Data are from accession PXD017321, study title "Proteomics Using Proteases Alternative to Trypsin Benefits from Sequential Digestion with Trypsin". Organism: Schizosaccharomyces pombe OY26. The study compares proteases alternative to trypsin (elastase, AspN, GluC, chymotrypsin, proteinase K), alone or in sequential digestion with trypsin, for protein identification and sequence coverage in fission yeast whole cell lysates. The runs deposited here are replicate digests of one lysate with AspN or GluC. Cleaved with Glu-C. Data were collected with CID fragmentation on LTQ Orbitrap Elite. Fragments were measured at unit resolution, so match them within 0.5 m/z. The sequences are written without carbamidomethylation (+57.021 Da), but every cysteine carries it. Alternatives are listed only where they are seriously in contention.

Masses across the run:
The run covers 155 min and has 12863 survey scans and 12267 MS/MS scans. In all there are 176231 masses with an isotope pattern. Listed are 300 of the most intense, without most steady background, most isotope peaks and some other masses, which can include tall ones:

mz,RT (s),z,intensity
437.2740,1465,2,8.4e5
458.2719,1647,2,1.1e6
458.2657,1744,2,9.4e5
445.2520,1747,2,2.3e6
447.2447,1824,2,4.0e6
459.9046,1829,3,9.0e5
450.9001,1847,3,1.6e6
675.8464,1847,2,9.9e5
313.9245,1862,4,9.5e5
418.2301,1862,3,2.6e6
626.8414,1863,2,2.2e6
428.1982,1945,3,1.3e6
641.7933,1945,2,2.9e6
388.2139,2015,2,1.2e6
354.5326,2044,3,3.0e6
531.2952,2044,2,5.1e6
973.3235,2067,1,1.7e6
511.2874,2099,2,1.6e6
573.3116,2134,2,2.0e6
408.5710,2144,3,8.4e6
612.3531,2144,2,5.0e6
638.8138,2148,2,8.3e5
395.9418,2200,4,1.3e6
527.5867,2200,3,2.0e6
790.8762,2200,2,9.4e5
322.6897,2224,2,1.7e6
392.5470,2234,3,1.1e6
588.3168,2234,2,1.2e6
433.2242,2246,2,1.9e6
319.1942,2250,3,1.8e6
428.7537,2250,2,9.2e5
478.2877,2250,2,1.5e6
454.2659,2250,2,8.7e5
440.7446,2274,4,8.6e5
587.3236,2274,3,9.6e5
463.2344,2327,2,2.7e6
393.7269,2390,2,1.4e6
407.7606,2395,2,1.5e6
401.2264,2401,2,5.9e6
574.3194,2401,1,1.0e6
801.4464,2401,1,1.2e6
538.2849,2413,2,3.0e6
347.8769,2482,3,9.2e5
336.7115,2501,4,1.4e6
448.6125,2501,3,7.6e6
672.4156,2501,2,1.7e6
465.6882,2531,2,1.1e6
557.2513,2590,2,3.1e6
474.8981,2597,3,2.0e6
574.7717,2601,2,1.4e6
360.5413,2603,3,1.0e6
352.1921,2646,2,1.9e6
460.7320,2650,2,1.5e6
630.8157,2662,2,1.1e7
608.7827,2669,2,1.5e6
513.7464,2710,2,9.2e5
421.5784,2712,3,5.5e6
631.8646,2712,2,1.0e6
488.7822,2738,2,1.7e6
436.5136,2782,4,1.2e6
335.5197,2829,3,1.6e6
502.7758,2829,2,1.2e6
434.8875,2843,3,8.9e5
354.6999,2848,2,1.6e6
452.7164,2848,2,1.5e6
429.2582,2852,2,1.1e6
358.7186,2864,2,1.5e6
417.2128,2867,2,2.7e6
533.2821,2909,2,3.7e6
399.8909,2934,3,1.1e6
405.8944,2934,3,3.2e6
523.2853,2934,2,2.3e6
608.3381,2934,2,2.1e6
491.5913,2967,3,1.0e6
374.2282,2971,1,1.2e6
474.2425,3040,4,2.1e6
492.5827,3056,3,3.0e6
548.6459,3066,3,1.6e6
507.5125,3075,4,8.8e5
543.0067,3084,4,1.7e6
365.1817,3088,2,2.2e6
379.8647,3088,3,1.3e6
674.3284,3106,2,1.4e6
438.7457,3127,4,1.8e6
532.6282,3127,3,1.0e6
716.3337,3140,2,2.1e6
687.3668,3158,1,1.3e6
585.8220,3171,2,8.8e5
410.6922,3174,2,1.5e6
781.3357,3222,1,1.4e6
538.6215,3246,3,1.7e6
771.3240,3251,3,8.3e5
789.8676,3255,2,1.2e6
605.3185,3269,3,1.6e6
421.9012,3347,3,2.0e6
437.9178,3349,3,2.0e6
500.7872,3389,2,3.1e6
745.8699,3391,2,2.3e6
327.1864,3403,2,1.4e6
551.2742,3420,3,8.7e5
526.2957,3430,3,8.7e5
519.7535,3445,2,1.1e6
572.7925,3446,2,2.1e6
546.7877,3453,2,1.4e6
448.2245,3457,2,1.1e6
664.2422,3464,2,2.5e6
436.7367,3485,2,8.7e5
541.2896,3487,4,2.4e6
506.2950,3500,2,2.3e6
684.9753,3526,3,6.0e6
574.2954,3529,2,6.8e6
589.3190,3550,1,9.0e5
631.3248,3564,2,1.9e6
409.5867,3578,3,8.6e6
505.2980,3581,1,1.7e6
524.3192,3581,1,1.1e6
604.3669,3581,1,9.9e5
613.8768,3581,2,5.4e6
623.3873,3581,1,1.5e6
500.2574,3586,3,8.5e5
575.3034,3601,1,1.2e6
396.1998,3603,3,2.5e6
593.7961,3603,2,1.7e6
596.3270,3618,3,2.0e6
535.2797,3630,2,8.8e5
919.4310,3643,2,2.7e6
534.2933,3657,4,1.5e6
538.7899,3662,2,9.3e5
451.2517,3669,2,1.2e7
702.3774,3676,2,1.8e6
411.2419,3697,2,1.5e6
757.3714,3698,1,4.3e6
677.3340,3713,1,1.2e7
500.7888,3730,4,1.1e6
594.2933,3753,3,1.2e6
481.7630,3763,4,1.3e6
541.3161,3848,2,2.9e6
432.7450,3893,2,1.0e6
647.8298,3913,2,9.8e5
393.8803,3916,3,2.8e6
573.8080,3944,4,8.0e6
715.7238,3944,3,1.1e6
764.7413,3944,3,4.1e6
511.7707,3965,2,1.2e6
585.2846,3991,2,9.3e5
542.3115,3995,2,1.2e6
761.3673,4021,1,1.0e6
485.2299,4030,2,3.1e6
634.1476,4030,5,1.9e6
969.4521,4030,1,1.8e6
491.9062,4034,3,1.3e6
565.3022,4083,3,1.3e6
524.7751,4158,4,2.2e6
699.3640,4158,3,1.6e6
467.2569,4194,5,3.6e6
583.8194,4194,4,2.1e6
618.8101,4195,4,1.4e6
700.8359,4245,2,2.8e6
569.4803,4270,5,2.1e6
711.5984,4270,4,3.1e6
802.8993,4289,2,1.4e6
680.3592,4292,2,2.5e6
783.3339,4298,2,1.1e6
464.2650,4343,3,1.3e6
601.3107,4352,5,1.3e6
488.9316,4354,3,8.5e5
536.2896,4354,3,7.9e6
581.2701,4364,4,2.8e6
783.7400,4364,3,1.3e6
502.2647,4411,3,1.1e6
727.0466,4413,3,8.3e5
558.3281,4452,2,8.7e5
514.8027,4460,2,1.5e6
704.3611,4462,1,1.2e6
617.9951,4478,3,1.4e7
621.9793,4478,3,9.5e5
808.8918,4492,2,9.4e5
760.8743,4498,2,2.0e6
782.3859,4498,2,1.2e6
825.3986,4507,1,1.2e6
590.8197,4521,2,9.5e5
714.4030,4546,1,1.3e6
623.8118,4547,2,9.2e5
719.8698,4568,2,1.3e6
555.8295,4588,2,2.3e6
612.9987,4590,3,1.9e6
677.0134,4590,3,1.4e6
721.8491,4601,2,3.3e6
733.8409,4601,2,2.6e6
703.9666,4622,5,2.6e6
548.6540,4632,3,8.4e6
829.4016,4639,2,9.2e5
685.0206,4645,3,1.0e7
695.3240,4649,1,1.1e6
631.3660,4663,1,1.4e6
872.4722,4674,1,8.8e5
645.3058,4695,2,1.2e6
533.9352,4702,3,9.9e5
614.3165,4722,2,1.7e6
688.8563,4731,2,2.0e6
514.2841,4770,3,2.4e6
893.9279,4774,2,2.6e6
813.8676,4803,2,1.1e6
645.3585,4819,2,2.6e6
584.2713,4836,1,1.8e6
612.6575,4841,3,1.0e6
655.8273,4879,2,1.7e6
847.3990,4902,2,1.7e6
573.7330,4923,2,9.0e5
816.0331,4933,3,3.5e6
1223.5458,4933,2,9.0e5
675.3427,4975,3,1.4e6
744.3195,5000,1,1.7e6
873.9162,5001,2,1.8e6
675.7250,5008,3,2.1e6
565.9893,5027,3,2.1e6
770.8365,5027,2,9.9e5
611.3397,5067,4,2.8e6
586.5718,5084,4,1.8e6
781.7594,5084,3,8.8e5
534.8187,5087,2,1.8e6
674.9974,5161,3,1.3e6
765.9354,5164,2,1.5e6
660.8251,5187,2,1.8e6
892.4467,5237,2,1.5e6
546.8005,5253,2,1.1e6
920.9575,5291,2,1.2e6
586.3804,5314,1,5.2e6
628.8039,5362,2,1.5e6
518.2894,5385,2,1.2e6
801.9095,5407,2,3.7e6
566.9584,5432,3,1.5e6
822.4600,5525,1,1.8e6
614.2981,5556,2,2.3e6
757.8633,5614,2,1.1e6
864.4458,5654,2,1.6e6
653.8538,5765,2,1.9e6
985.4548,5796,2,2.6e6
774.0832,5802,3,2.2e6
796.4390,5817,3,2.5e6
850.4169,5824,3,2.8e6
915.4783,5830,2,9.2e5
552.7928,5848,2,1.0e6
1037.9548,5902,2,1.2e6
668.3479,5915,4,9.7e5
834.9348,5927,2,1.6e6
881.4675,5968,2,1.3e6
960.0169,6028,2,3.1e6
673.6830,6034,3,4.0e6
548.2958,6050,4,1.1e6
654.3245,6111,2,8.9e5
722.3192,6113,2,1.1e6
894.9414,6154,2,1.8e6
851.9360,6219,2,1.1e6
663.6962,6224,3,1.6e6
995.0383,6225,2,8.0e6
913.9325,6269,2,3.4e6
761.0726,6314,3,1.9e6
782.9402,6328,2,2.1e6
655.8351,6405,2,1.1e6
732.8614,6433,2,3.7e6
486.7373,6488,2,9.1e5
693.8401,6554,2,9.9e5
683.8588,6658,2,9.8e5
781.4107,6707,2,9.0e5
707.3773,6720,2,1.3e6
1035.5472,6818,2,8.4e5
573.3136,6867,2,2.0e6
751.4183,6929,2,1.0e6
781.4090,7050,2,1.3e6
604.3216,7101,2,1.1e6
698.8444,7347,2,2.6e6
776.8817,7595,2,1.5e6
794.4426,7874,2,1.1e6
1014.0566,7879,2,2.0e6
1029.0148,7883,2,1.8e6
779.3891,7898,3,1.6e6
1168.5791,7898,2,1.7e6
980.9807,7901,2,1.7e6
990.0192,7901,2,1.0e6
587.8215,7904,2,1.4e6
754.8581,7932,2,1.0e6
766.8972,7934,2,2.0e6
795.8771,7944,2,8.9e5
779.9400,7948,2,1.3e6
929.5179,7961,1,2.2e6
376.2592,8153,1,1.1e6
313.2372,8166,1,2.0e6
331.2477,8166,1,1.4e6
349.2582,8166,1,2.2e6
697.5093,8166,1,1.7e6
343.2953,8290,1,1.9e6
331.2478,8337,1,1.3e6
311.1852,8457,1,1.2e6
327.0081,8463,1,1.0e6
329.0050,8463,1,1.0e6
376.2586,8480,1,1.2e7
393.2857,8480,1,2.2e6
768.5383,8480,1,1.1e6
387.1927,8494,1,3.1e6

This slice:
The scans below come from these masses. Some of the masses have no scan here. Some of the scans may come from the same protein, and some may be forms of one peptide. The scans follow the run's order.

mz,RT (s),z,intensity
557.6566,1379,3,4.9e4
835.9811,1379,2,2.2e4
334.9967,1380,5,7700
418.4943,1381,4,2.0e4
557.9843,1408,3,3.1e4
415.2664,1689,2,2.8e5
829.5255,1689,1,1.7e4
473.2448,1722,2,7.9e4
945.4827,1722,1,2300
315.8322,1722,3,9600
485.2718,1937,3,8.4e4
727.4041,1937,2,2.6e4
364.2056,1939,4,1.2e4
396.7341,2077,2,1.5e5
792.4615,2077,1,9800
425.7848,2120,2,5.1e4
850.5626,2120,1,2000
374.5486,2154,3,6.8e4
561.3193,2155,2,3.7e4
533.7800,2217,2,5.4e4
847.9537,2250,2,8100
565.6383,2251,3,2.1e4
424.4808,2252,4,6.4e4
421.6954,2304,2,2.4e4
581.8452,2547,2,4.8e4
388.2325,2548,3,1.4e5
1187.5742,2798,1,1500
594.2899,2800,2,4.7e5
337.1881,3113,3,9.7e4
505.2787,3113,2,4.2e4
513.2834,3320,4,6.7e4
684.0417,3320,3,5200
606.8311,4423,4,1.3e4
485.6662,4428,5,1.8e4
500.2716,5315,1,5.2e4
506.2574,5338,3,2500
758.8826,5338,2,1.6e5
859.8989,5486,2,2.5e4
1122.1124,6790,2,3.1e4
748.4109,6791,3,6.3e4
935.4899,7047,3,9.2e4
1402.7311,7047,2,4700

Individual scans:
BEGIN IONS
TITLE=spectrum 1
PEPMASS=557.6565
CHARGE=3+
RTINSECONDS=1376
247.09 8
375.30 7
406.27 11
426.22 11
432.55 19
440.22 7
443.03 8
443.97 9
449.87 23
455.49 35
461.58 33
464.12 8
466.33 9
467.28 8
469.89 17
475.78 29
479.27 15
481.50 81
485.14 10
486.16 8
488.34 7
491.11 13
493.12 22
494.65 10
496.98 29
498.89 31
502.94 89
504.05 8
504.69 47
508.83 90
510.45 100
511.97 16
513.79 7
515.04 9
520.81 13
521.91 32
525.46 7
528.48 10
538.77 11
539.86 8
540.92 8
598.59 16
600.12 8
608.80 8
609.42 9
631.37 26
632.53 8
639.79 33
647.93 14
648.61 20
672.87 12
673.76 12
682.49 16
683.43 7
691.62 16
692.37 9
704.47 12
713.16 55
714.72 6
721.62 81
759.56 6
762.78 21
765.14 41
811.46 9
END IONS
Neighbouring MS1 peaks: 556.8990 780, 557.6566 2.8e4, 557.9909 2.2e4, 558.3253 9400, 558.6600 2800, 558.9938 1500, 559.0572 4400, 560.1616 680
Rank 1: AASPKKNNTKKQKVE
Assignment confidence: 99%
From: FK506-binding protein 39 kDa (fkbp39, O74191)
Assignments: 247.09 is y2, 375.30 is y3, 406.27 is b8^2+ or y10^3+, 455.49 is b5, 481.50 is y12^3+, 508.83 is b14^3+, 510.45 is y13^3+, 511.97 is b10-18^2+, 520.81 is b10^2+, 608.80 is y10^2+, 631.37 is y5, 632.53 is y5 isotope, 672.87 is y11^2+, 713.16 is b13^2+, 721.62 is y12^2+, 759.56 is y6, 762.78 is b14^2+, 765.14 is y13^2+, 811.46 is b8

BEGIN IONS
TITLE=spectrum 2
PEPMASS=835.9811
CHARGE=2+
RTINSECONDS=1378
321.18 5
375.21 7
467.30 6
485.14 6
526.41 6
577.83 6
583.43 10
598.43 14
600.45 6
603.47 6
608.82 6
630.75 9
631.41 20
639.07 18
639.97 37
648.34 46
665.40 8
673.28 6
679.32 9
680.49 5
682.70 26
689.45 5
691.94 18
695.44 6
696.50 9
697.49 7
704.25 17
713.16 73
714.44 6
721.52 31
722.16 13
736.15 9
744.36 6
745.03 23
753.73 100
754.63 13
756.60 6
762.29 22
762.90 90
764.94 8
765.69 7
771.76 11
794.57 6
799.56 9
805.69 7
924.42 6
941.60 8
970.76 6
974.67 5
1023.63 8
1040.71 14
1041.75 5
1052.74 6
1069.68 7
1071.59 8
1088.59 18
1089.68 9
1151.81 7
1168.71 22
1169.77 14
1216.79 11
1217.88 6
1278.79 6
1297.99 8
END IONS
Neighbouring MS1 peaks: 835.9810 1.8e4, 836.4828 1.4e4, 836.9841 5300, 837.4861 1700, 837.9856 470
The same neutral mass as scan 1, at another charge and at about the same time. Recurring here: scan 1's b13^2+, b14^2+, y3, y5, y10^2+, y12^2+ and y13^2+.
Rank 1: AASPKKNNTKKQKVE
Assignment confidence: 99%
From: FK506-binding protein 39 kDa (fkbp39, O74191)
Assignments: 375.21 is y3, 583.43 is b6, 608.82 is y10^2+, 631.41 is y5, 639.97 is b12-18^2+, 697.49 is b7, 713.16 is b13^2+, 721.52 is y12^2+, 753.73 is b14-18^2+, 762.90 is b14^2+, 764.94 is y13^2+, 794.57 is b8-17, 974.67 is y8, 1023.63 is b10-17, 1040.71 is b10, 1041.75 is b10 isotope, 1071.59 is y9-17, 1088.59 is y9, 1089.68 is y9 isotope, 1151.81 is b11-17, 1168.71 is b11, 1169.77 is b11 isotope, 1216.79 is y10, 1217.88 is y10 isotope, 1278.79 is b12-18

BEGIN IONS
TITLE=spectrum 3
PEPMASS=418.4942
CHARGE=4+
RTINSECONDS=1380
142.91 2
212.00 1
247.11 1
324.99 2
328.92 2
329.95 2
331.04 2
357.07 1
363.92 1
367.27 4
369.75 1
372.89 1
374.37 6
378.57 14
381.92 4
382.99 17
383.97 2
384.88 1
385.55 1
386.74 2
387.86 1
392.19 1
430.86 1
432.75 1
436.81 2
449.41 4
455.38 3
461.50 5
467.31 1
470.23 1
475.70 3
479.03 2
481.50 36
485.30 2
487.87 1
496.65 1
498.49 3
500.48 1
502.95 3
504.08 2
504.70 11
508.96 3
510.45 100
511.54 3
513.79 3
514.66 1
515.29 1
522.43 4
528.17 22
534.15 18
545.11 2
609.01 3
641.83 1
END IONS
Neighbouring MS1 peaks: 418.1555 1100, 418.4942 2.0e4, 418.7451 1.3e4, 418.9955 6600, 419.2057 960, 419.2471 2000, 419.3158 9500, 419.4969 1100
The same neutral mass as scan 1, in a different charge state and at about the same time. Recurring here: that scan's b5, y10^2+, y12^3+ and y13^3+.
Rank 1: AASPKKNNTKKQKVE
Assignment confidence: 99%
From: FK506-binding protein 39 kDa (fkbp39, O74191)
Assignments: 455.38 is b5, 481.50 is y12^3+, 504.70 is y13-18^3+ or y13-17^3+, 510.45 is y13^3+, 528.17 is y14-18^3+, 534.15 is y14^3+, 609.01 is y10^2+

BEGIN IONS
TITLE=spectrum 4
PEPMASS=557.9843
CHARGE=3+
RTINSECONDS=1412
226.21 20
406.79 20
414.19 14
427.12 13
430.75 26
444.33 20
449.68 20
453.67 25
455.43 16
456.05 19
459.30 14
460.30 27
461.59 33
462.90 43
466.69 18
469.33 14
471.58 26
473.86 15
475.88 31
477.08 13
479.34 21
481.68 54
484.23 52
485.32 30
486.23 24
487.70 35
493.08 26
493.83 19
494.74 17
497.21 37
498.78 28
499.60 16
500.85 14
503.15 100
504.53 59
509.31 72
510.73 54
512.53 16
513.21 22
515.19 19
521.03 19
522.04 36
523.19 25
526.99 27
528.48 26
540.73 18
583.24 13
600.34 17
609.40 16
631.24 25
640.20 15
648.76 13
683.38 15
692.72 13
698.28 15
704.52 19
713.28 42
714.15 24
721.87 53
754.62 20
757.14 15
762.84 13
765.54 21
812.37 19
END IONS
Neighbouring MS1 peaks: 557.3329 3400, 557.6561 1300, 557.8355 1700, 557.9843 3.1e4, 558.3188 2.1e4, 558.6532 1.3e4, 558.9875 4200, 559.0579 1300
Relative to scan 3, the neutral mass is about 0.98 Da heavier. The peaks in common include scan 3's y10^2+, y12^3+ and y13^3+.
Rank 1: AASPKKN[Deamidated]NTKKQKVE
Assignment confidence: 75%
Close rivals: AASPKKNN[Deamidated]TKKQKVE (25%)
The fragments leave the site open.
From: FK506-binding protein 39 kDa (fkbp39, O74191)
Assignments (best match): 406.79 is b8^2+ or y10^3+, 430.75 is y7^2+, 481.68 is y12^3+, 487.70 is y8^2+, 503.15 is y4, 509.31 is b14^3+, 510.73 is y13^3+, 583.24 is b6, 609.40 is y10^2+, 631.24 is y5, 698.28 is b7, 713.28 is b13^2+, 721.87 is y12^2+, 765.54 is y13^2+, 812.37 is b8

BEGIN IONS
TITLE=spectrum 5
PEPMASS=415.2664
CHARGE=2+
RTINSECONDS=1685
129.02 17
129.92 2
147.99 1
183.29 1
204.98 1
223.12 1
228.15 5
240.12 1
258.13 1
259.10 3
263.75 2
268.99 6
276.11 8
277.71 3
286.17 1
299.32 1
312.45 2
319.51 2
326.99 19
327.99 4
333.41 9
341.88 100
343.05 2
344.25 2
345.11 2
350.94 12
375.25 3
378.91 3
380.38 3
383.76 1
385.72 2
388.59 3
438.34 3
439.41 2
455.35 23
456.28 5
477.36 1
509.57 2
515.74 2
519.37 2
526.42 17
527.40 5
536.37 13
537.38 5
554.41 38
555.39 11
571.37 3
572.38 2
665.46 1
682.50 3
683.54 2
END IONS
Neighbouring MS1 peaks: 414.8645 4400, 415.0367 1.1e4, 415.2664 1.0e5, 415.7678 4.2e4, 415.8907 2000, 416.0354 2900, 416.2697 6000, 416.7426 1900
Rank 1: RGLKVKE
Assignment confidence: 99%
From: Large ribosomal subunit protein uL5A (rpl1101, P0CT77)
Assignments: 129.02 is a1, 259.10 is y2-17, 276.11 is y2, 341.88 is b6^2+, 375.25 is y3, 438.34 is b4-17, 455.35 is b4, 456.28 is b4 isotope, 526.42 is a5, 536.37 is b5-18, 554.41 is b5, 555.39 is b5 isotope, 682.50 is b6

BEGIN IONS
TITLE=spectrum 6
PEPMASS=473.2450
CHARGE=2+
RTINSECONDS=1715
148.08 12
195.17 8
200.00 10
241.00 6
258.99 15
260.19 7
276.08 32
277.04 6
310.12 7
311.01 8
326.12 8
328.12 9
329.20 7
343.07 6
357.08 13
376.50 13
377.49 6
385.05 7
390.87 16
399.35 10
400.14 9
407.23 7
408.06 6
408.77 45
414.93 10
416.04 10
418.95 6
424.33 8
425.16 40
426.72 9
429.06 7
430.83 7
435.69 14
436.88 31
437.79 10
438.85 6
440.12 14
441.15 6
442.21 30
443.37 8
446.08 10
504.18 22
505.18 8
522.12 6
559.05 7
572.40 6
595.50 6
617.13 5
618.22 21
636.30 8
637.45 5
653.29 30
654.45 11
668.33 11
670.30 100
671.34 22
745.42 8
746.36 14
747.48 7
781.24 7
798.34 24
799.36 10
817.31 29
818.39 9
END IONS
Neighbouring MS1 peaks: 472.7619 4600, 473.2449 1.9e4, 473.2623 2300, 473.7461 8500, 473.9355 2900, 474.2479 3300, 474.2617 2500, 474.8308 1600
Rank 1: KAQNPMKE
Assignment confidence: 99%
From: Large ribosomal subunit protein uL5A (rpl1101, P0CT77)
Assignments: 148.08 is y1, 200.00 is b2, 276.08 is y2, 310.12 is b3-18, 311.01 is b3-17, 328.12 is b3, 407.23 is y3, 425.16 is b4-17, 442.21 is b4, 443.37 is b4 isotope, 504.18 is y4, 505.18 is y4 isotope, 522.12 is b5-17, 618.22 is y5, 653.29 is b6-17, 654.45 is b6-17 isotope, 670.30 is b6, 671.34 is b6 isotope, 746.36 is y6, 747.48 is y6 isotope, 781.24 is b7-17, 798.34 is b7, 799.36 is b7 isotope, 817.31 is y7, 818.39 is y7 isotope

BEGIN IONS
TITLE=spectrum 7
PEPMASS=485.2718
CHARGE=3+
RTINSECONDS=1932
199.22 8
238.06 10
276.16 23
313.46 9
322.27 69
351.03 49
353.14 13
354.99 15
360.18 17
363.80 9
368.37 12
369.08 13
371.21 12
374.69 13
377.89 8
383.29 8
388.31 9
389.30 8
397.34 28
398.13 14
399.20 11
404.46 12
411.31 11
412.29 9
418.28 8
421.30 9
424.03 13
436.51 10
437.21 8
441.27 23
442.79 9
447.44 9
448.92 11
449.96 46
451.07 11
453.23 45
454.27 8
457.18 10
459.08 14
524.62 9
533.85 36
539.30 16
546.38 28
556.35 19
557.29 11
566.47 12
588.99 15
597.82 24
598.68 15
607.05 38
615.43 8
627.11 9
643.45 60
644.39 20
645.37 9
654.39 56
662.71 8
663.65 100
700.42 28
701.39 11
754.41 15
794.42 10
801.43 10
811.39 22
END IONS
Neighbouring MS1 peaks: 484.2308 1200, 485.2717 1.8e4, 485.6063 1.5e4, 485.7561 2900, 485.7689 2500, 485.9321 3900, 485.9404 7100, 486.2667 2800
Rank 1: KLEQGPTGPAAKKE
Assignment confidence: 99%
From: FK506-binding protein 39 kDa (fkbp39, O74191)
Assignments: 276.16 is y2, 322.27 is y6^2+, 351.03 is y7^2+, 371.21 is b3, 377.89 is b7^2+, 449.96 is y9^2+, 539.30 is b5-17, 546.38 is y5, 556.35 is b5, 607.05 is y12^2+, 643.45 is y6, 644.39 is y6 isotope, 663.65 is y13^2+, 700.42 is y7, 701.39 is y7 isotope, 754.41 is b7, 801.43 is y8, 811.39 is b8

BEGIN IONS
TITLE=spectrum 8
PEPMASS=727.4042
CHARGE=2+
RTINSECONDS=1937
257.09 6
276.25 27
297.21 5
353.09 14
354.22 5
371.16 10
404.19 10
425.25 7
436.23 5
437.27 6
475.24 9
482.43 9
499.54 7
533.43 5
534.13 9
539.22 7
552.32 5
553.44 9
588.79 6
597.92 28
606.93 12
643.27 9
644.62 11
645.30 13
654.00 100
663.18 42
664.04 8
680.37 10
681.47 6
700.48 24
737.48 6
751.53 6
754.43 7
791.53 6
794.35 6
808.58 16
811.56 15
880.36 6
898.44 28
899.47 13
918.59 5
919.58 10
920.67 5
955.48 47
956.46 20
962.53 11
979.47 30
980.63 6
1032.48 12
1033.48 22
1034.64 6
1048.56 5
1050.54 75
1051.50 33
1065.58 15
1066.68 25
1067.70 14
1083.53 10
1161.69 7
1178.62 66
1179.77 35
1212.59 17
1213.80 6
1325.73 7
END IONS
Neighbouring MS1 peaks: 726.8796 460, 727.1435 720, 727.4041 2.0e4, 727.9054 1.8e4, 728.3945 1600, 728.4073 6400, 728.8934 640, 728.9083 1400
Same neutral mass as scan 7, at another charge and at about the same time. The peaks in common include that scan's b3, b7, y2, y6, y7, y12^2+ and y13^2+.
Rank 1: KLEQGPTGPAAKKE
Assignment confidence: 99%
From: FK506-binding protein 39 kDa (fkbp39, O74191)
Assignments: 276.25 is y2, 353.09 is b3-18, 371.16 is b3, 404.19 is y3, 475.24 is y4, 539.22 is b5-17, 597.92 is y12-18^2+, 606.93 is y12^2+, 643.27 is y6, 654.00 is b13^2+, 663.18 is y13^2+, 700.48 is y7, 737.48 is b7-17, 754.43 is b7, 794.35 is b8-17, 898.44 is y9, 899.47 is y9 isotope, 955.48 is y10, 956.46 is y10 isotope, 962.53 is b10-17, 979.47 is b10, 980.63 is b10 isotope, 1032.48 is b11-18, 1033.48 is b11-17, 1034.64 is b11-17 isotope, 1050.54 is b11, 1051.50 is b11 isotope, 1065.58 is y11-18, 1083.53 is y11, 1161.69 is b12-17, 1178.62 is b12, 1179.77 is b12 isotope, 1212.59 is y12, 1325.73 is y13

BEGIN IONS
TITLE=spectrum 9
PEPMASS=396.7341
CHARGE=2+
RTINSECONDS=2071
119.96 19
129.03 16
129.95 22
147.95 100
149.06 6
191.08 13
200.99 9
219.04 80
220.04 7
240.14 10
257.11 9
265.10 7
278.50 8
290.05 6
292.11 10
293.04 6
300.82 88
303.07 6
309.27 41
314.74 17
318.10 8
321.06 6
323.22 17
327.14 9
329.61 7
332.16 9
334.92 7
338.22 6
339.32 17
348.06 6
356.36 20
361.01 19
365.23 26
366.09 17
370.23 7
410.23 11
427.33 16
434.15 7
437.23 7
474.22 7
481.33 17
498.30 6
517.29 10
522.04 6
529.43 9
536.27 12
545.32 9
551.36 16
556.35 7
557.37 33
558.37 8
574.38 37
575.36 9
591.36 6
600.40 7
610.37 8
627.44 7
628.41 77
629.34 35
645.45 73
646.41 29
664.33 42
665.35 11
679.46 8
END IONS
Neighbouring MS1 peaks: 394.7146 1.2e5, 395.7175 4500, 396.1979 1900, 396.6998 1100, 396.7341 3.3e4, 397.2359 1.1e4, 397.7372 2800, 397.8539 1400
Rank 1: KKVAFAE
Assignment confidence: 99%
From: FK506-binding protein 39 kDa (fkbp39, O74191)
Assignments: 119.96 is imm. F, 129.95 is y1-18, 147.95 is y1, 200.99 is y2-18, 219.04 is y2, 240.14 is b2-17, 257.11 is b2, 338.22 is b3-18, 339.32 is b3-17, 348.06 is y3-18, 356.36 is b3, 410.23 is b4-17, 427.33 is b4, 437.23 is y4, 536.27 is y5, 556.35 is b5-18, 574.38 is b5, 575.36 is b5 isotope, 627.44 is b6-18, 645.45 is b6, 646.41 is b6 isotope, 664.33 is y6, 665.35 is y6 isotope

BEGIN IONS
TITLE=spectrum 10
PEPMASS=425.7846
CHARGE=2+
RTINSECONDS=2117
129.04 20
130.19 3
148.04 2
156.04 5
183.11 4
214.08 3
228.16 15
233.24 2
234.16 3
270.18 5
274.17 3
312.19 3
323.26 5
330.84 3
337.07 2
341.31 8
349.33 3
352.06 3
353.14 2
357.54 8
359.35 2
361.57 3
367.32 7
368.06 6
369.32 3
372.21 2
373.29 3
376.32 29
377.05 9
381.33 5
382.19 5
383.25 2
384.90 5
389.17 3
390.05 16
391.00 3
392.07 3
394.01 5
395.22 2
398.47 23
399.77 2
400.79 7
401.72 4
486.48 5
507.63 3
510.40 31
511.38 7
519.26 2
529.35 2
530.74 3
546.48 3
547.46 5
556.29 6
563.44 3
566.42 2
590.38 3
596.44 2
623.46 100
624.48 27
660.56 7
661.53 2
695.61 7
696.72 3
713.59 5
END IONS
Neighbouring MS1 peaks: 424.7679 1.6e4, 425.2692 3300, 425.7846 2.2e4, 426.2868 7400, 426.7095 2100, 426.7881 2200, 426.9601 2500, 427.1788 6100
Rank 1: VKLVRVH
Assignment confidence: 99%
From: FK506-binding protein 39 kDa (fkbp39, O74191)
Assignments: 156.04 is y1, 228.16 is b2, 323.26 is b3-18, 341.31 is b3, 376.32 is y6^2+, 510.40 is y4, 511.38 is y4 isotope, 596.44 is b5, 623.46 is y5, 624.48 is y5 isotope, 695.61 is b6, 696.72 is b6 isotope

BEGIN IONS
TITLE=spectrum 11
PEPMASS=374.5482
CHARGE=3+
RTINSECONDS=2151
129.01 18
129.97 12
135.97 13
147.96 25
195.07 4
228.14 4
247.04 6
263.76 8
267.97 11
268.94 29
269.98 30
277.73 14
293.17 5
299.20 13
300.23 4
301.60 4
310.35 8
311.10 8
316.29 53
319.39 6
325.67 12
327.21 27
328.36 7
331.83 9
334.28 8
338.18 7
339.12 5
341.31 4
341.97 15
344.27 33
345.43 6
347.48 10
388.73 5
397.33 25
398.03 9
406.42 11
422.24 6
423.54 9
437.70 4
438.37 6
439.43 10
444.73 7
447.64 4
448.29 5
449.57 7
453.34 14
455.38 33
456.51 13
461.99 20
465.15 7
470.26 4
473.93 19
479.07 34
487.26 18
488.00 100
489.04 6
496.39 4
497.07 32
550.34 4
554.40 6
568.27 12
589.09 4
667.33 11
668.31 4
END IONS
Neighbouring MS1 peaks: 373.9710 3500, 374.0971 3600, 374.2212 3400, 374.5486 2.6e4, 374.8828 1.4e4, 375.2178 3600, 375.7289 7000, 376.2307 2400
Against scan 5, the neutral mass is about 292.10 Da heavier. The peaks in common include that scan's b5 and b6^2+. Moved by the same mass: that scan's y2 to 568.27 (y4 here), y3 to 667.33 (y5 here).
Rank 1: RGLKVKEYE
Assignment confidence: 99%
From: Large ribosomal subunit protein uL5A (rpl1101, P0CT77)
Assignments: 135.97 is imm. Y, 147.96 is y1, 277.73 is b5^2+, 293.17 is y2-18, 299.20 is a3, 311.10 is y2, 327.21 is b3, 334.28 is y5^2+, 341.97 is b6^2+, 397.33 is b7-18^2+, 406.42 is b7^2+, 422.24 is y3-18, 479.07 is b8-18^2+, 488.00 is b8^2+, 554.40 is b5, 568.27 is y4, 667.33 is y5, 668.31 is y5 isotope

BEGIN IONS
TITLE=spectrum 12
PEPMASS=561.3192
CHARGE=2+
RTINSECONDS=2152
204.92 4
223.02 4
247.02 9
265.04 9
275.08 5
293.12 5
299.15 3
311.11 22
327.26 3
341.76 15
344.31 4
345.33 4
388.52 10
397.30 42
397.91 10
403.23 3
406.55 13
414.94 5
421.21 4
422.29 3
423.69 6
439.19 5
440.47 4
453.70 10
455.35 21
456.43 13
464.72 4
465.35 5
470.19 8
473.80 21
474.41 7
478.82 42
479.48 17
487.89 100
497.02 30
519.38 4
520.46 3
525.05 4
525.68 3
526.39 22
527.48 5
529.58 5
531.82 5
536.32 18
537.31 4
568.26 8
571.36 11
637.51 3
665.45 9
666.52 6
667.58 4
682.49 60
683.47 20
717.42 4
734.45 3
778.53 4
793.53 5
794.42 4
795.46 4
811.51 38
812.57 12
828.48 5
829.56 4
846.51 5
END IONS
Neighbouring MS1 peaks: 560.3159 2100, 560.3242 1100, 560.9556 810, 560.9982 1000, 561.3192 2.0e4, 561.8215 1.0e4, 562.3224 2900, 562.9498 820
Same neutral mass as scan 11, at another charge and at about the same time. The peaks in common include that scan's b3, b6^2+, b7^2+, b8^2+, y2 and y4.
Rank 1: RGLKVKEYE
Assignment confidence: 99%
From: Large ribosomal subunit protein uL5A (rpl1101, P0CT77)
Assignments: 293.12 is y2-18, 299.15 is a3, 311.11 is y2, 327.26 is b3, 341.76 is b6^2+, 406.55 is b7^2+, 455.35 is b4, 487.89 is b8^2+, 526.39 is a5, 536.32 is b5-18, 568.26 is y4, 665.45 is b6-17, 682.49 is b6, 683.47 is b6 isotope, 793.53 is b7-18, 795.46 is y6, 811.51 is b7, 812.57 is b7 isotope

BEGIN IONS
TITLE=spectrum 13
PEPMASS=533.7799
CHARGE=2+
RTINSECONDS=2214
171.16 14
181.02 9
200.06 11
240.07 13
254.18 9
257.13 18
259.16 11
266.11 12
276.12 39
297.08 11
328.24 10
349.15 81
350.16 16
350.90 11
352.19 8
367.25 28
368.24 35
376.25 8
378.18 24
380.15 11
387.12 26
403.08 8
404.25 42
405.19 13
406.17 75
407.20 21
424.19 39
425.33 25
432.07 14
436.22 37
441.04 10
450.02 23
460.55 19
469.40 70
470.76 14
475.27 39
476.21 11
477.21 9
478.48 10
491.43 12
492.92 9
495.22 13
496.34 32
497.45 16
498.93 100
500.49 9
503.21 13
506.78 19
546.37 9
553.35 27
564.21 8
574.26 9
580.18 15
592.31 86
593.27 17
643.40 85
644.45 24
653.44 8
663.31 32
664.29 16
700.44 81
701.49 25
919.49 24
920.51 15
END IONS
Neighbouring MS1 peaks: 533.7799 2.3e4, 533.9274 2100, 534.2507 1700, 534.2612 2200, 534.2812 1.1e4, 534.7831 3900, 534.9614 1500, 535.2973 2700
Compared with scan 7, this peptide measures about 387.25 Da lighter. Shared peaks include scan 7's y2, y5, y6, y7 and y7^2+. Moved by the same mass: scan 7's b7 to 367.25 (b4 here), b8 to 424.19 (b5 here).
Rank 1: [Gln->pyro-Glu]-QGPTGPAAKKE
Assignment confidence: 99%
From: FK506-binding protein 39 kDa (fkbp39, O74191)
Assignments: 259.16 is y2-17, 266.11 is b3, 276.12 is y2, 349.15 is b4-18, 350.90 is y7^2+, 367.25 is b4, 404.25 is y3, 405.19 is y3 isotope, 406.17 is b5-18, 424.19 is b5, 475.27 is y4, 476.21 is y4 isotope, 478.48 is y10^2+, 503.21 is b6-18, 546.37 is y5, 574.26 is b7-18, 592.31 is b7, 593.27 is b7 isotope, 643.40 is y6, 644.45 is y6 isotope, 663.31 is b8, 664.29 is b8 isotope, 700.44 is y7, 701.49 is y7 isotope, 919.49 is b10, 920.51 is b10 isotope

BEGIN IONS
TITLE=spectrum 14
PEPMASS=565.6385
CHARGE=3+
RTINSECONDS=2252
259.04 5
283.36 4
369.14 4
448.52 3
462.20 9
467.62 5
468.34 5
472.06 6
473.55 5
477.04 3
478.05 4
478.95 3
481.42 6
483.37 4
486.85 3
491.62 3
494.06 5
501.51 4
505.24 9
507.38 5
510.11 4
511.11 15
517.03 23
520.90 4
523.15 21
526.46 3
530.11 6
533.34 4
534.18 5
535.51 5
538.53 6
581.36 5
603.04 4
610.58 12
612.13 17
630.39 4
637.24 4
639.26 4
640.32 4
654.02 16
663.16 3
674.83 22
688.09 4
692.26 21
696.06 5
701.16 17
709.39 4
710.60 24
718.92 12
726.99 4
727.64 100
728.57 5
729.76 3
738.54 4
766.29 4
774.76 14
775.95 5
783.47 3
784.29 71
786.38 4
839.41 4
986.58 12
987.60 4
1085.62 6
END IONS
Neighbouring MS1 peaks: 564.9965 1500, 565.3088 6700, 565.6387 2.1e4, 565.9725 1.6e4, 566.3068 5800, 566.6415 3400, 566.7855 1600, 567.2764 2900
Rank 1: KIACHVTVRGPKAEE
Assignment confidence: 99%
From: Large ribosomal subunit protein uL5A (rpl1101, P0CT77)
Assignments: 517.03 is b14^3+ or y14-18^3+, 523.15 is y14^3+, 533.34 is b9^2+, 610.58 is b11^2+, 612.13 is y11^2+, 630.39 is y6, 674.83 is b12^2+, 692.26 is y12^2+ or b6-17, 701.16 is b13-18^2+, 709.39 is b6, 727.64 is y13^2+, 774.76 is b14^2+, 784.29 is y14^2+, 786.38 is y7, 986.58 is y9, 987.60 is y9 isotope, 1085.62 is y10

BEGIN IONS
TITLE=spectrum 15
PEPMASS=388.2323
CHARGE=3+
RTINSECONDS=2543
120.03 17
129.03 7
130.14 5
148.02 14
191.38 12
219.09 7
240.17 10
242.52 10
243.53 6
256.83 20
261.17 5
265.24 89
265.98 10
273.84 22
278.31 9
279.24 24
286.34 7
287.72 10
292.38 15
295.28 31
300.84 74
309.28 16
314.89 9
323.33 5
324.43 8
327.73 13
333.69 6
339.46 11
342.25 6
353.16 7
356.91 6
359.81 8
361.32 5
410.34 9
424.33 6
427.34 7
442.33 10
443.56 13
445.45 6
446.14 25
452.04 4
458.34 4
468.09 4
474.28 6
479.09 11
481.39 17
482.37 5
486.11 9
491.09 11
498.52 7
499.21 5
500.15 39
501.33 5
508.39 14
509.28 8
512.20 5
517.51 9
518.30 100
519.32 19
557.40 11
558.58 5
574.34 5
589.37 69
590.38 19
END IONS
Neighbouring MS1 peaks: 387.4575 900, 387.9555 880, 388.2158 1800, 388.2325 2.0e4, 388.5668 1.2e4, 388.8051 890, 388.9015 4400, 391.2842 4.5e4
Relative to scan 9, this peptide measures about 370.22 Da heavier. Shared peaks include scan 9's b4, b5 and y1. Shifted by that mass: scan 9's y2 to 589.37 (y5 here).
Rank 1: KKVAFAEKLE
Assignment confidence: 99%
From: FK506-binding protein 39 kDa (fkbp39, O74191)
Assignments: 120.03 is imm. F, 148.02 is y1, 240.17 is b2-17, 261.17 is y2, 287.72 is b5^2+, 295.28 is y5^2+, 323.33 is b6^2+, 427.34 is b4, 508.39 is b9^2+, 518.30 is y4, 519.32 is y4 isotope, 574.34 is b5, 589.37 is y5, 590.38 is y5 isotope

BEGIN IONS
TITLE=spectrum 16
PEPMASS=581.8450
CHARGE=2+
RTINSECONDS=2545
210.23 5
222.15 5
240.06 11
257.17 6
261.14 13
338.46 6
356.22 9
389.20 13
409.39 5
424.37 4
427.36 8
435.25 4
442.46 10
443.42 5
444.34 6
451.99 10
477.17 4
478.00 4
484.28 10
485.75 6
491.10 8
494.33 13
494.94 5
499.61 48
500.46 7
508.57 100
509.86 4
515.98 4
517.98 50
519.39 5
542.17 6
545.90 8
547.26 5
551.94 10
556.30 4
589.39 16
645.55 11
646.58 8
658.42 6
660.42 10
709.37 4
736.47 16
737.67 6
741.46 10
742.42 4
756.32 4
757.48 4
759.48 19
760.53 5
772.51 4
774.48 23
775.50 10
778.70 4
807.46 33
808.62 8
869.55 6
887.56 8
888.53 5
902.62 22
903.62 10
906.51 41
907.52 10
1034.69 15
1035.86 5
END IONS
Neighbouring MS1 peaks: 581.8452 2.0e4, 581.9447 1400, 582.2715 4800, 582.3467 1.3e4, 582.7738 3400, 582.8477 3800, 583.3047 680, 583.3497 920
Same neutral mass as scan 15, at another charge and at about the same time. The peaks in common include that scan's b4, b9^2+, y2 and y5.
Rank 1: KKVAFAEKLE
Assignment confidence: 99%
From: FK506-binding protein 39 kDa (fkbp39, O74191)
Assignments: 257.17 is b2, 261.14 is y2, 356.22 is b3, 389.20 is y3, 409.39 is b4-18, 427.36 is b4, 451.99 is b8^2+, 508.57 is b9^2+, 517.98 is y9^2+, 556.30 is b5-18, 589.39 is y5, 645.55 is b6, 736.47 is y6, 757.48 is b7-17, 774.48 is b7, 775.50 is b7 isotope, 807.46 is y7, 808.62 is y7 isotope, 902.62 is b8, 903.62 is b8 isotope, 906.51 is y8, 907.52 is y8 isotope, 1034.69 is y9, 1035.86 is y9 isotope

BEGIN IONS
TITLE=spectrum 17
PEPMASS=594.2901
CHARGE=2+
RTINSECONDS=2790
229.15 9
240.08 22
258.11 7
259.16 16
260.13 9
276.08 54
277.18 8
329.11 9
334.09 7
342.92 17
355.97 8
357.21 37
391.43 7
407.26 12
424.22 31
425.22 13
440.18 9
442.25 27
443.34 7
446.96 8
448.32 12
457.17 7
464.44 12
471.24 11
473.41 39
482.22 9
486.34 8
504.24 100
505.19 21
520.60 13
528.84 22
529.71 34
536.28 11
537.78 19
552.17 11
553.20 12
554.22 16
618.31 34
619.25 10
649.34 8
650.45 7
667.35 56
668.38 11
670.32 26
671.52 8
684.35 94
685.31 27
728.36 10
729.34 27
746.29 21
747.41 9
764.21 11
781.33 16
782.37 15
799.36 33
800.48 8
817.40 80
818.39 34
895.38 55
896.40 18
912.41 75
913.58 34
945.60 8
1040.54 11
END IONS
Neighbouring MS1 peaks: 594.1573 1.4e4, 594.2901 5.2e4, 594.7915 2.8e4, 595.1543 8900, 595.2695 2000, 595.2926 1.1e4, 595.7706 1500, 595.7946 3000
Relative to scan 6, this peptide measures about 242.09 Da heavier. Recurring here: that scan's y2, y3, y4, y5, y6 and y7. Moved by the same mass: that scan's b2 to 442.25 (b4 here), b4 to 684.35 (b6 here), b6 to 912.41 (b8 here), b7 to 1040.54 (b9 here).
Rank 1: [Acetyl]-AEKAQNPMKE
Assignment confidence: 99%
From: Large ribosomal subunit protein uL5A (rpl1101, P0CT77)
Assignments: 258.11 is y2-18, 259.16 is y2-17, 276.08 is y2, 391.43 is b7^2+, 407.26 is y3, 424.22 is b4-18, 442.25 is b4, 443.34 is b4 isotope, 473.41 is y8^2+, 504.24 is y4, 505.19 is y4 isotope, 537.78 is y9^2+, 553.20 is b5-17, 618.31 is y5, 619.25 is y5 isotope, 667.35 is b6-17, 668.38 is b6-17 isotope, 684.35 is b6, 685.31 is b6 isotope, 728.36 is y6-18, 729.34 is y6-17, 746.29 is y6, 747.41 is y6 isotope, 781.33 is b7, 817.40 is y7, 818.39 is y7 isotope, 895.38 is b8-17, 896.40 is b8-17 isotope, 912.41 is b8, 913.58 is b8 isotope, 945.60 is y8, 1040.54 is b9

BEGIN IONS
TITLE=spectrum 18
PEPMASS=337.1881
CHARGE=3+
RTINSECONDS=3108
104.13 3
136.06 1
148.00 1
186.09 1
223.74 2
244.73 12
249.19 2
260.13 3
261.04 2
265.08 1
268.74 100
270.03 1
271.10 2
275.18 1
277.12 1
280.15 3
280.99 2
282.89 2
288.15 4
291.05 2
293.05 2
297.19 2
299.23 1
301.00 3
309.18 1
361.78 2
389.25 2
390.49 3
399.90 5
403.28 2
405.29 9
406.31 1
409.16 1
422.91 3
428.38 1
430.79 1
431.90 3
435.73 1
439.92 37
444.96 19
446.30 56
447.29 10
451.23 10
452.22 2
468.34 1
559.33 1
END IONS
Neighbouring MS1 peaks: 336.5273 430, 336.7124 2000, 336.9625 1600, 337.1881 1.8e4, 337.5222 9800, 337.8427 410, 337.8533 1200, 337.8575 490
Rank 1: MRYIGKLE
Assignment confidence: 99%
From: FK506-binding protein 39 kDa (fkbp39, O74191)
Assignments: 244.73 is b6-18^3+, 260.13 is a2, 280.15 is y5^2+, 288.15 is b2, 431.90 is b7^2+, 439.92 is y7^2+, 446.30 is y4, 447.29 is y4 isotope, 451.23 is b3, 452.22 is b3 isotope

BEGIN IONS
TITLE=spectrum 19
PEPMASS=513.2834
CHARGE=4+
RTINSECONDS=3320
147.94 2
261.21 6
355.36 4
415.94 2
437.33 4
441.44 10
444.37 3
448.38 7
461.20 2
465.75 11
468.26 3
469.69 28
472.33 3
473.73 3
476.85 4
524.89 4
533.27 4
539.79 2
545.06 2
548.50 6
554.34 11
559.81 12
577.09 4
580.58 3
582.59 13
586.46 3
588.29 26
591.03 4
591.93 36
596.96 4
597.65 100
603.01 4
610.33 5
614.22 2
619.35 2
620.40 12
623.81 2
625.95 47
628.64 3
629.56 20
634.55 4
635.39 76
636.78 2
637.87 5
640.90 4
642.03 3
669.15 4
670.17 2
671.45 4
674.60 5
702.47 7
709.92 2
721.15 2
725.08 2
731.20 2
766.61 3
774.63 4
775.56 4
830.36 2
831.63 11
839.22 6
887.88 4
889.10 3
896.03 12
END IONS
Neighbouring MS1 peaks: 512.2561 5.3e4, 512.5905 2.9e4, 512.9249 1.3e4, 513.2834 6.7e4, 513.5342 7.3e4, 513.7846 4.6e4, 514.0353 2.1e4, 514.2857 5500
Rank 1: KIACHVTVRGPKAEEILE
Assignment confidence: 98%
From: Large ribosomal subunit protein uL5A (rpl1101, P0CT77)
Assignments: 261.21 is y2, 559.81 is b15^3+, 597.65 is b16^3+, 635.39 is b17^3+, 671.45 is y12^2+, 674.60 is b12^2+, 721.15 is y13^2+, 774.63 is b14^2+, 831.63 is y7, 839.22 is b15^2+

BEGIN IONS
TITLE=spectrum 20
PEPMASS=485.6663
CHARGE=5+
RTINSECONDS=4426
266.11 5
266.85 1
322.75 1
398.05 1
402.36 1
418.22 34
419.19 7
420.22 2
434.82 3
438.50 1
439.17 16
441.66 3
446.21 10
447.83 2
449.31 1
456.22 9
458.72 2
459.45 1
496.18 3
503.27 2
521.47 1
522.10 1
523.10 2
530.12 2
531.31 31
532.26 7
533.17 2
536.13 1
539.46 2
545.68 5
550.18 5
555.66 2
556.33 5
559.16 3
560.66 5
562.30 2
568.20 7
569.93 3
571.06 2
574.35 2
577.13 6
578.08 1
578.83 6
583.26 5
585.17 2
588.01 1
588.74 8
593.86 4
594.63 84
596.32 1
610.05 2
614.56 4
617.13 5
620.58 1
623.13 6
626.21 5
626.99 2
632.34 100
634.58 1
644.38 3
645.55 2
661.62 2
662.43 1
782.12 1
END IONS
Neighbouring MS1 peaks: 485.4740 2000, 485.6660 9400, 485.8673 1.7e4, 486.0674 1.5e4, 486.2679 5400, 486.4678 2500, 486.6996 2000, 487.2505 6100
Rank 1: N[Deamidated]GKVFDKNTKGKPFAFILGRGE
Assignment confidence: 80%
Close rivals: none of these (20%)
From: FK506-binding protein 39 kDa (fkbp39, O74191), if the peptide is right
Assignments: 418.22 is y4, 419.19 is y4 isotope, 531.31 is y5, 532.26 is y5 isotope, 594.63 is b16^3+, 632.34 is b17^3+

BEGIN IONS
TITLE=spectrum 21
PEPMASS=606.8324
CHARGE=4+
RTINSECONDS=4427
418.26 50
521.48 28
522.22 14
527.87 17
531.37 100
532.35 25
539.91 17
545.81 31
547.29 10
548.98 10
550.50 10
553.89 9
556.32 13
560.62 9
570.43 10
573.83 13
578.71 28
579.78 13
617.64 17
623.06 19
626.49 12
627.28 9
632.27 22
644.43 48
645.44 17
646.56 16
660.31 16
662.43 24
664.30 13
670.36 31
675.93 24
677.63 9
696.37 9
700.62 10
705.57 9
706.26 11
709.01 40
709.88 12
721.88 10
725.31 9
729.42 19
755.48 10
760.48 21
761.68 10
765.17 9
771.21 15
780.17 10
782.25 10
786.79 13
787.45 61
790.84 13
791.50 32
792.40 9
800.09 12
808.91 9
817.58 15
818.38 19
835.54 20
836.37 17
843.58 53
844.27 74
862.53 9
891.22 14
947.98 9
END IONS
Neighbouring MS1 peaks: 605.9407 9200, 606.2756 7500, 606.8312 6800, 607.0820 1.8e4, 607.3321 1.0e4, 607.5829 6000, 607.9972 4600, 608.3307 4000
Rank 1: N[Deamidated]GKVFDKNTKGKPFAFILGRGE
Assignment confidence: 80%
Close rivals: NGKVFDKN[Deamidated]TKGKPFAFILGRGE (5%)
The fragments leave the site open.
From: FK506-binding protein 39 kDa (fkbp39, O74191)
Assignments (best match): 418.26 is y4, 531.37 is y5, 532.35 is y5 isotope, 547.29 is b5, 644.43 is y6, 645.44 is y6 isotope, 662.43 is b6, 782.25 is b14^2+, 791.50 is y7, 792.40 is y7 isotope, 817.58 is b15^2+, 862.53 is y8, 891.22 is b16^2+

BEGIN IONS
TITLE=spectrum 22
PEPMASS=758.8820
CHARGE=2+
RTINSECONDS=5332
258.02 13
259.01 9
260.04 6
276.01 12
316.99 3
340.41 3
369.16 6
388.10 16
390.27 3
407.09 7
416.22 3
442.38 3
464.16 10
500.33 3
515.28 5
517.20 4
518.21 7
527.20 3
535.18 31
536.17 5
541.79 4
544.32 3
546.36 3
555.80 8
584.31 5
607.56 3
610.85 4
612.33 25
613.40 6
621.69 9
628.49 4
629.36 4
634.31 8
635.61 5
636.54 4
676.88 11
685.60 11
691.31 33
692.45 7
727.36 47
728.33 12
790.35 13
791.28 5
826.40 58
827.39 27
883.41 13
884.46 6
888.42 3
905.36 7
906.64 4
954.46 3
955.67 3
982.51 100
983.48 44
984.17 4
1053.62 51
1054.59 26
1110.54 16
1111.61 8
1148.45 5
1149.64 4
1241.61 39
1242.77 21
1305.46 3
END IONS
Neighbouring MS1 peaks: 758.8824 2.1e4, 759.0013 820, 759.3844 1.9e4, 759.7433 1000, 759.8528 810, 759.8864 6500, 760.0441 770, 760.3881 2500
Rank 1: VIRGWDVGVAGMQE
Assignment confidence: 99%
From: FK506-binding protein 39 kDa (fkbp39, O74191)
Assignments: 258.02 is y2-18, 276.01 is y2, 369.16 is b3, 407.09 is y3, 464.16 is y4, 517.20 is y5-18, 535.18 is y5, 536.17 is y5 isotope, 555.80 is b11^2+, 584.31 is a5, 612.33 is b5, 613.40 is b5 isotope, 634.31 is y6, 685.60 is b13^2+, 691.31 is y7, 692.45 is y7 isotope, 727.36 is b6, 728.33 is b6 isotope, 790.35 is y8, 791.28 is y8 isotope, 826.40 is b7, 827.39 is b7 isotope, 883.41 is b8, 884.46 is b8 isotope, 888.42 is y9-17, 905.36 is y9, 982.51 is b9, 983.48 is b9 isotope, 1053.62 is b10, 1054.59 is b10 isotope, 1110.54 is b11, 1111.61 is b11 isotope, 1148.45 is y11, 1149.64 is y11 isotope, 1241.61 is b12, 1242.77 is b12 isotope

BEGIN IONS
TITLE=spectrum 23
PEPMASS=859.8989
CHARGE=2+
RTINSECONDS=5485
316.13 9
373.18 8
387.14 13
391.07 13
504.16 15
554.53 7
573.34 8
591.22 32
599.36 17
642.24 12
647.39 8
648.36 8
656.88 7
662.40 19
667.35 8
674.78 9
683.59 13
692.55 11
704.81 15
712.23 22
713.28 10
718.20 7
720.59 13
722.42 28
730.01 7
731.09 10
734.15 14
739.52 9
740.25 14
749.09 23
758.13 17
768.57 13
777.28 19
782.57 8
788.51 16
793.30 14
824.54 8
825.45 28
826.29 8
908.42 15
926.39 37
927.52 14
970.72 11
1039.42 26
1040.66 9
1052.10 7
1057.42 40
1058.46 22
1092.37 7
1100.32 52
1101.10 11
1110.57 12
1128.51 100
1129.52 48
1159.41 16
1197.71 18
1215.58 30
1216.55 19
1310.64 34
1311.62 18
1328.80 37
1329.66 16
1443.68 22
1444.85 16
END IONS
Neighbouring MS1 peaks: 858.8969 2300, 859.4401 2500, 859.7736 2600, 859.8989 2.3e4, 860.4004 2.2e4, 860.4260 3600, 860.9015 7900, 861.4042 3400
Rank 1: STDASIHLTMASIDAGE
Assignment confidence: 99%
From: FK506-binding protein 39 kDa (fkbp39, O74191)
Assignments: 373.18 is y4-18, 391.07 is y4, 504.16 is y5, 573.34 is y6-18, 591.22 is y6, 662.40 is y7, 712.23 is b7, 713.28 is b7 isotope, 722.42 is b14^2+, 793.30 is y8, 825.45 is b8, 826.29 is b8 isotope, 908.42 is b9-18, 926.39 is b9, 927.52 is b9 isotope, 1039.42 is b10-18, 1057.42 is b10, 1058.46 is b10 isotope, 1110.57 is b11-18, 1128.51 is b11, 1129.52 is b11 isotope, 1215.58 is b12, 1216.55 is b12 isotope, 1310.64 is b13-18, 1311.62 is b13-18 isotope, 1328.80 is b13, 1329.66 is b13 isotope, 1443.68 is b14, 1444.85 is b14 isotope

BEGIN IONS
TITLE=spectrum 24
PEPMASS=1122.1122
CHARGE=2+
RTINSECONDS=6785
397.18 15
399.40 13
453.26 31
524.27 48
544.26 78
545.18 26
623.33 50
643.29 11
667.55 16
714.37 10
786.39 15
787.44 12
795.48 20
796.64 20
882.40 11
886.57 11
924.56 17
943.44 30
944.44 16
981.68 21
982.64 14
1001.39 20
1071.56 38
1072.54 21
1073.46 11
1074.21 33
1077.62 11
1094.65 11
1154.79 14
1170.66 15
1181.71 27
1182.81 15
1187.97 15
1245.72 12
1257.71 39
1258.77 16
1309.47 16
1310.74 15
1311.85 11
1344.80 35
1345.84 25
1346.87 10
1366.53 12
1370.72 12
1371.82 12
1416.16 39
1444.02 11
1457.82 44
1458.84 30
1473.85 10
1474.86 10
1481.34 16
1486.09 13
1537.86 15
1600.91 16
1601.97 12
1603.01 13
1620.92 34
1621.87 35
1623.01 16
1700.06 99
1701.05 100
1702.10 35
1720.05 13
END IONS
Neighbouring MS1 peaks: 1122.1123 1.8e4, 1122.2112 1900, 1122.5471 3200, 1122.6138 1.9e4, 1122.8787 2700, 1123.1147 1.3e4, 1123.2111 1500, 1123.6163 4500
Rank 1: [Acetyl]-SLPIAVYSLSVKGKDVPAVEE
Assignment confidence: 99%
From: FK506-binding protein 39 kDa (fkbp39, O74191)
Assignments: 453.26 is b4, 524.27 is b5, 544.26 is y5, 545.18 is y5 isotope, 623.33 is b6, 643.29 is y6, 786.39 is b7, 886.57 is y8, 943.44 is y9, 944.44 is y9 isotope, 1071.56 is y10, 1072.54 is y10 isotope, 1170.66 is y11, 1257.71 is y12, 1258.77 is y12 isotope, 1370.72 is y13, 1371.82 is y13 isotope, 1457.82 is y14, 1458.84 is y14 isotope, 1600.91 is b15, 1601.97 is b15 isotope, 1620.92 is y15, 1621.87 is y15 isotope, 1700.06 is b16, 1701.05 is b16 isotope, 1720.05 is y16

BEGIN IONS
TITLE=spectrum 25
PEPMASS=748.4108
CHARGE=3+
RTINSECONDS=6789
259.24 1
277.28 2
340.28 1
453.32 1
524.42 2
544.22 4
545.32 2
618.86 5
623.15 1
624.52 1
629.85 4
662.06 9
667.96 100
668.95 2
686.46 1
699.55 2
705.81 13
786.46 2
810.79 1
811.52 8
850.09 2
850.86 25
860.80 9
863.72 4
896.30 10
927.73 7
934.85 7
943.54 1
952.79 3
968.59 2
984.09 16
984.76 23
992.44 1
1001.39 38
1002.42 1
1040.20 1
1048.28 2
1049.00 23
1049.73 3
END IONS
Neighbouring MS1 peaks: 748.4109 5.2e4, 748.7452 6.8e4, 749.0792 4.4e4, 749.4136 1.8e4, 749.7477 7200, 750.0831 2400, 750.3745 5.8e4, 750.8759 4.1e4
Rank 1: [Acetyl]-SLPIAVYSLSVKGKDVPAVEE
Assignment confidence: 99%
From: FK506-binding protein 39 kDa (fkbp39, O74191)
Assignments: 524.42 is b5, 544.22 is y5, 545.32 is y5 isotope, 662.06 is y19-18^3+ or y19-17^3+, 667.96 is y19^3+, 705.81 is y20^3+, 850.86 is b16^2+, 860.80 is y16^2+, 896.30 is y17^2+, 934.85 is b18^2+, 952.79 is y18^2+, 984.09 is b19^2+, 1001.39 is y19^2+

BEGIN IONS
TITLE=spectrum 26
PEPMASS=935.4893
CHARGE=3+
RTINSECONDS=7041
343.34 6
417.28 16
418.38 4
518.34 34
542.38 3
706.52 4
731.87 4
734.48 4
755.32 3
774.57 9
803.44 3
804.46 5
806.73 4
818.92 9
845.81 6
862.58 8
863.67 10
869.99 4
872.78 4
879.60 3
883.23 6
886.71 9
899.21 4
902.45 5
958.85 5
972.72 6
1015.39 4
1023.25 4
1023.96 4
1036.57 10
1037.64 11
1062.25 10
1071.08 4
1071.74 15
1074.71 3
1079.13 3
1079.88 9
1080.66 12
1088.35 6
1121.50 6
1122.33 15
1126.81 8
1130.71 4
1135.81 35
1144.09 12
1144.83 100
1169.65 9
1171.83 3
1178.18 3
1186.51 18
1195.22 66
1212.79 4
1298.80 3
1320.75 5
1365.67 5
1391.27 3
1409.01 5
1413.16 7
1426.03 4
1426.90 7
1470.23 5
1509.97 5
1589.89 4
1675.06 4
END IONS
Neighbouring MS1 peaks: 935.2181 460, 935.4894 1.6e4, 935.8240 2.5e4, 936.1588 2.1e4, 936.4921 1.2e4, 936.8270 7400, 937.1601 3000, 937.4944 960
Rank 1: FVLCTLKPGSLYQQPLNLTITPGDE
Assignment confidence: 90%
From: FK506-binding protein 39 kDa (fkbp39, O74191)
Assignments: 417.28 is y4, 418.38 is y4 isotope, 518.34 is y5, 706.52 is a6, 734.48 is b6, 818.92 is b14^2+, 862.58 is b7, 1144.09 is b20^2+, 1169.65 is y11

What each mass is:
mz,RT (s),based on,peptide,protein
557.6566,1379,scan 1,AASPKKNNTKKQKVE,fkbp39
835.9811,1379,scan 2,AASPKKNNTKKQKVE,fkbp39
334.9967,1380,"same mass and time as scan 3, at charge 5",AASPKKNNTKKQKVE,fkbp39
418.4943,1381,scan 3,AASPKKNNTKKQKVE,fkbp39
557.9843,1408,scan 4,AASPKKN[Deamidated]NTKKQKVE (site uncertain),fkbp39
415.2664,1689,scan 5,RGLKVKE,rpl1101
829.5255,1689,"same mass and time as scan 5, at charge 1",RGLKVKE,rpl1101
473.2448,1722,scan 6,KAQNPMKE,rpl1101
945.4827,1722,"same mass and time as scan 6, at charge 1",KAQNPMKE,rpl1101
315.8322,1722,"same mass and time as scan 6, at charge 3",KAQNPMKE,rpl1101
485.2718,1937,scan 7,KLEQGPTGPAAKKE,fkbp39
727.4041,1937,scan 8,KLEQGPTGPAAKKE,fkbp39
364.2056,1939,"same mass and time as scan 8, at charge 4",KLEQGPTGPAAKKE,fkbp39
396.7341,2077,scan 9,KKVAFAE,fkbp39
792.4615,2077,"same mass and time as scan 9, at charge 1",KKVAFAE,fkbp39
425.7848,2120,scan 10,VKLVRVH,fkbp39
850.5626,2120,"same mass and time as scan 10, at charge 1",VKLVRVH,fkbp39
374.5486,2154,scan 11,RGLKVKEYE,rpl1101
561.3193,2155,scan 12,RGLKVKEYE,rpl1101
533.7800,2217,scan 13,[Gln->pyro-Glu]-QGPTGPAAKKE,fkbp39
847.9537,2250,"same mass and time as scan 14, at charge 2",KIACHVTVRGPKAEE,rpl1101
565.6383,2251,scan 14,KIACHVTVRGPKAEE,rpl1101
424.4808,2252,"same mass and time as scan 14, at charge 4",KIACHVTVRGPKAEE,rpl1101
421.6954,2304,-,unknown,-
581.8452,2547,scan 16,KKVAFAEKLE,fkbp39
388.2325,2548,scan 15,KKVAFAEKLE,fkbp39
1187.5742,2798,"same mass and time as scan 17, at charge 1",[Acetyl]-AEKAQNPMKE,rpl1101
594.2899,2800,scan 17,[Acetyl]-AEKAQNPMKE,rpl1101
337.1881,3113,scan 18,MRYIGKLE,fkbp39
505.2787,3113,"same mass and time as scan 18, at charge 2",MRYIGKLE,fkbp39
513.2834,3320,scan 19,KIACHVTVRGPKAEEILE,rpl1101
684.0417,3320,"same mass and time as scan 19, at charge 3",KIACHVTVRGPKAEEILE,rpl1101
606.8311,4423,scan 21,N[Deamidated]GKVFDKNTKGKPFAFILGRGE (site uncertain),fkbp39
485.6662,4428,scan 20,N[Deamidated]GKVFDKNTKGKPFAFILGRGE (uncertain),"fkbp39, if the peptide is right"
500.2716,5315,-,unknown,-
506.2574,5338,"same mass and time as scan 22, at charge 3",VIRGWDVGVAGMQE,fkbp39
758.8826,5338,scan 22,VIRGWDVGVAGMQE,fkbp39
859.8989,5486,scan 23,STDASIHLTMASIDAGE,fkbp39
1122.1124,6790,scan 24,[Acetyl]-SLPIAVYSLSVKGKDVPAVEE,fkbp39
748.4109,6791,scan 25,[Acetyl]-SLPIAVYSLSVKGKDVPAVEE,fkbp39
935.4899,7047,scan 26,FVLCTLKPGSLYQQPLNLTITPGDE,fkbp39
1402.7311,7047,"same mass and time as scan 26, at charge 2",FVLCTLKPGSLYQQPLNLTITPGDE,fkbp39

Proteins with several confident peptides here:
- Scans 1, 2, 3, 4, 7, 8, 9, 10, 13, 15, 16, 18, 21, 22, 23, 24, 25 and 26: 12 peptides of FK506-binding protein 39 kDa (fkbp39, O74191). These scans cover residues 2-39, 80-104, 197-211, 218-238, 280-323 and 355-361 of its 361 residues. Scan 20 may belong here too.
- Scans 5, 6, 11, 12, 14, 17 and 19: 6 peptides of Large ribosomal subunit protein uL5A (rpl1101, P0CT77). These scans cover residues 2-11 and 64-90 of its 174 residues.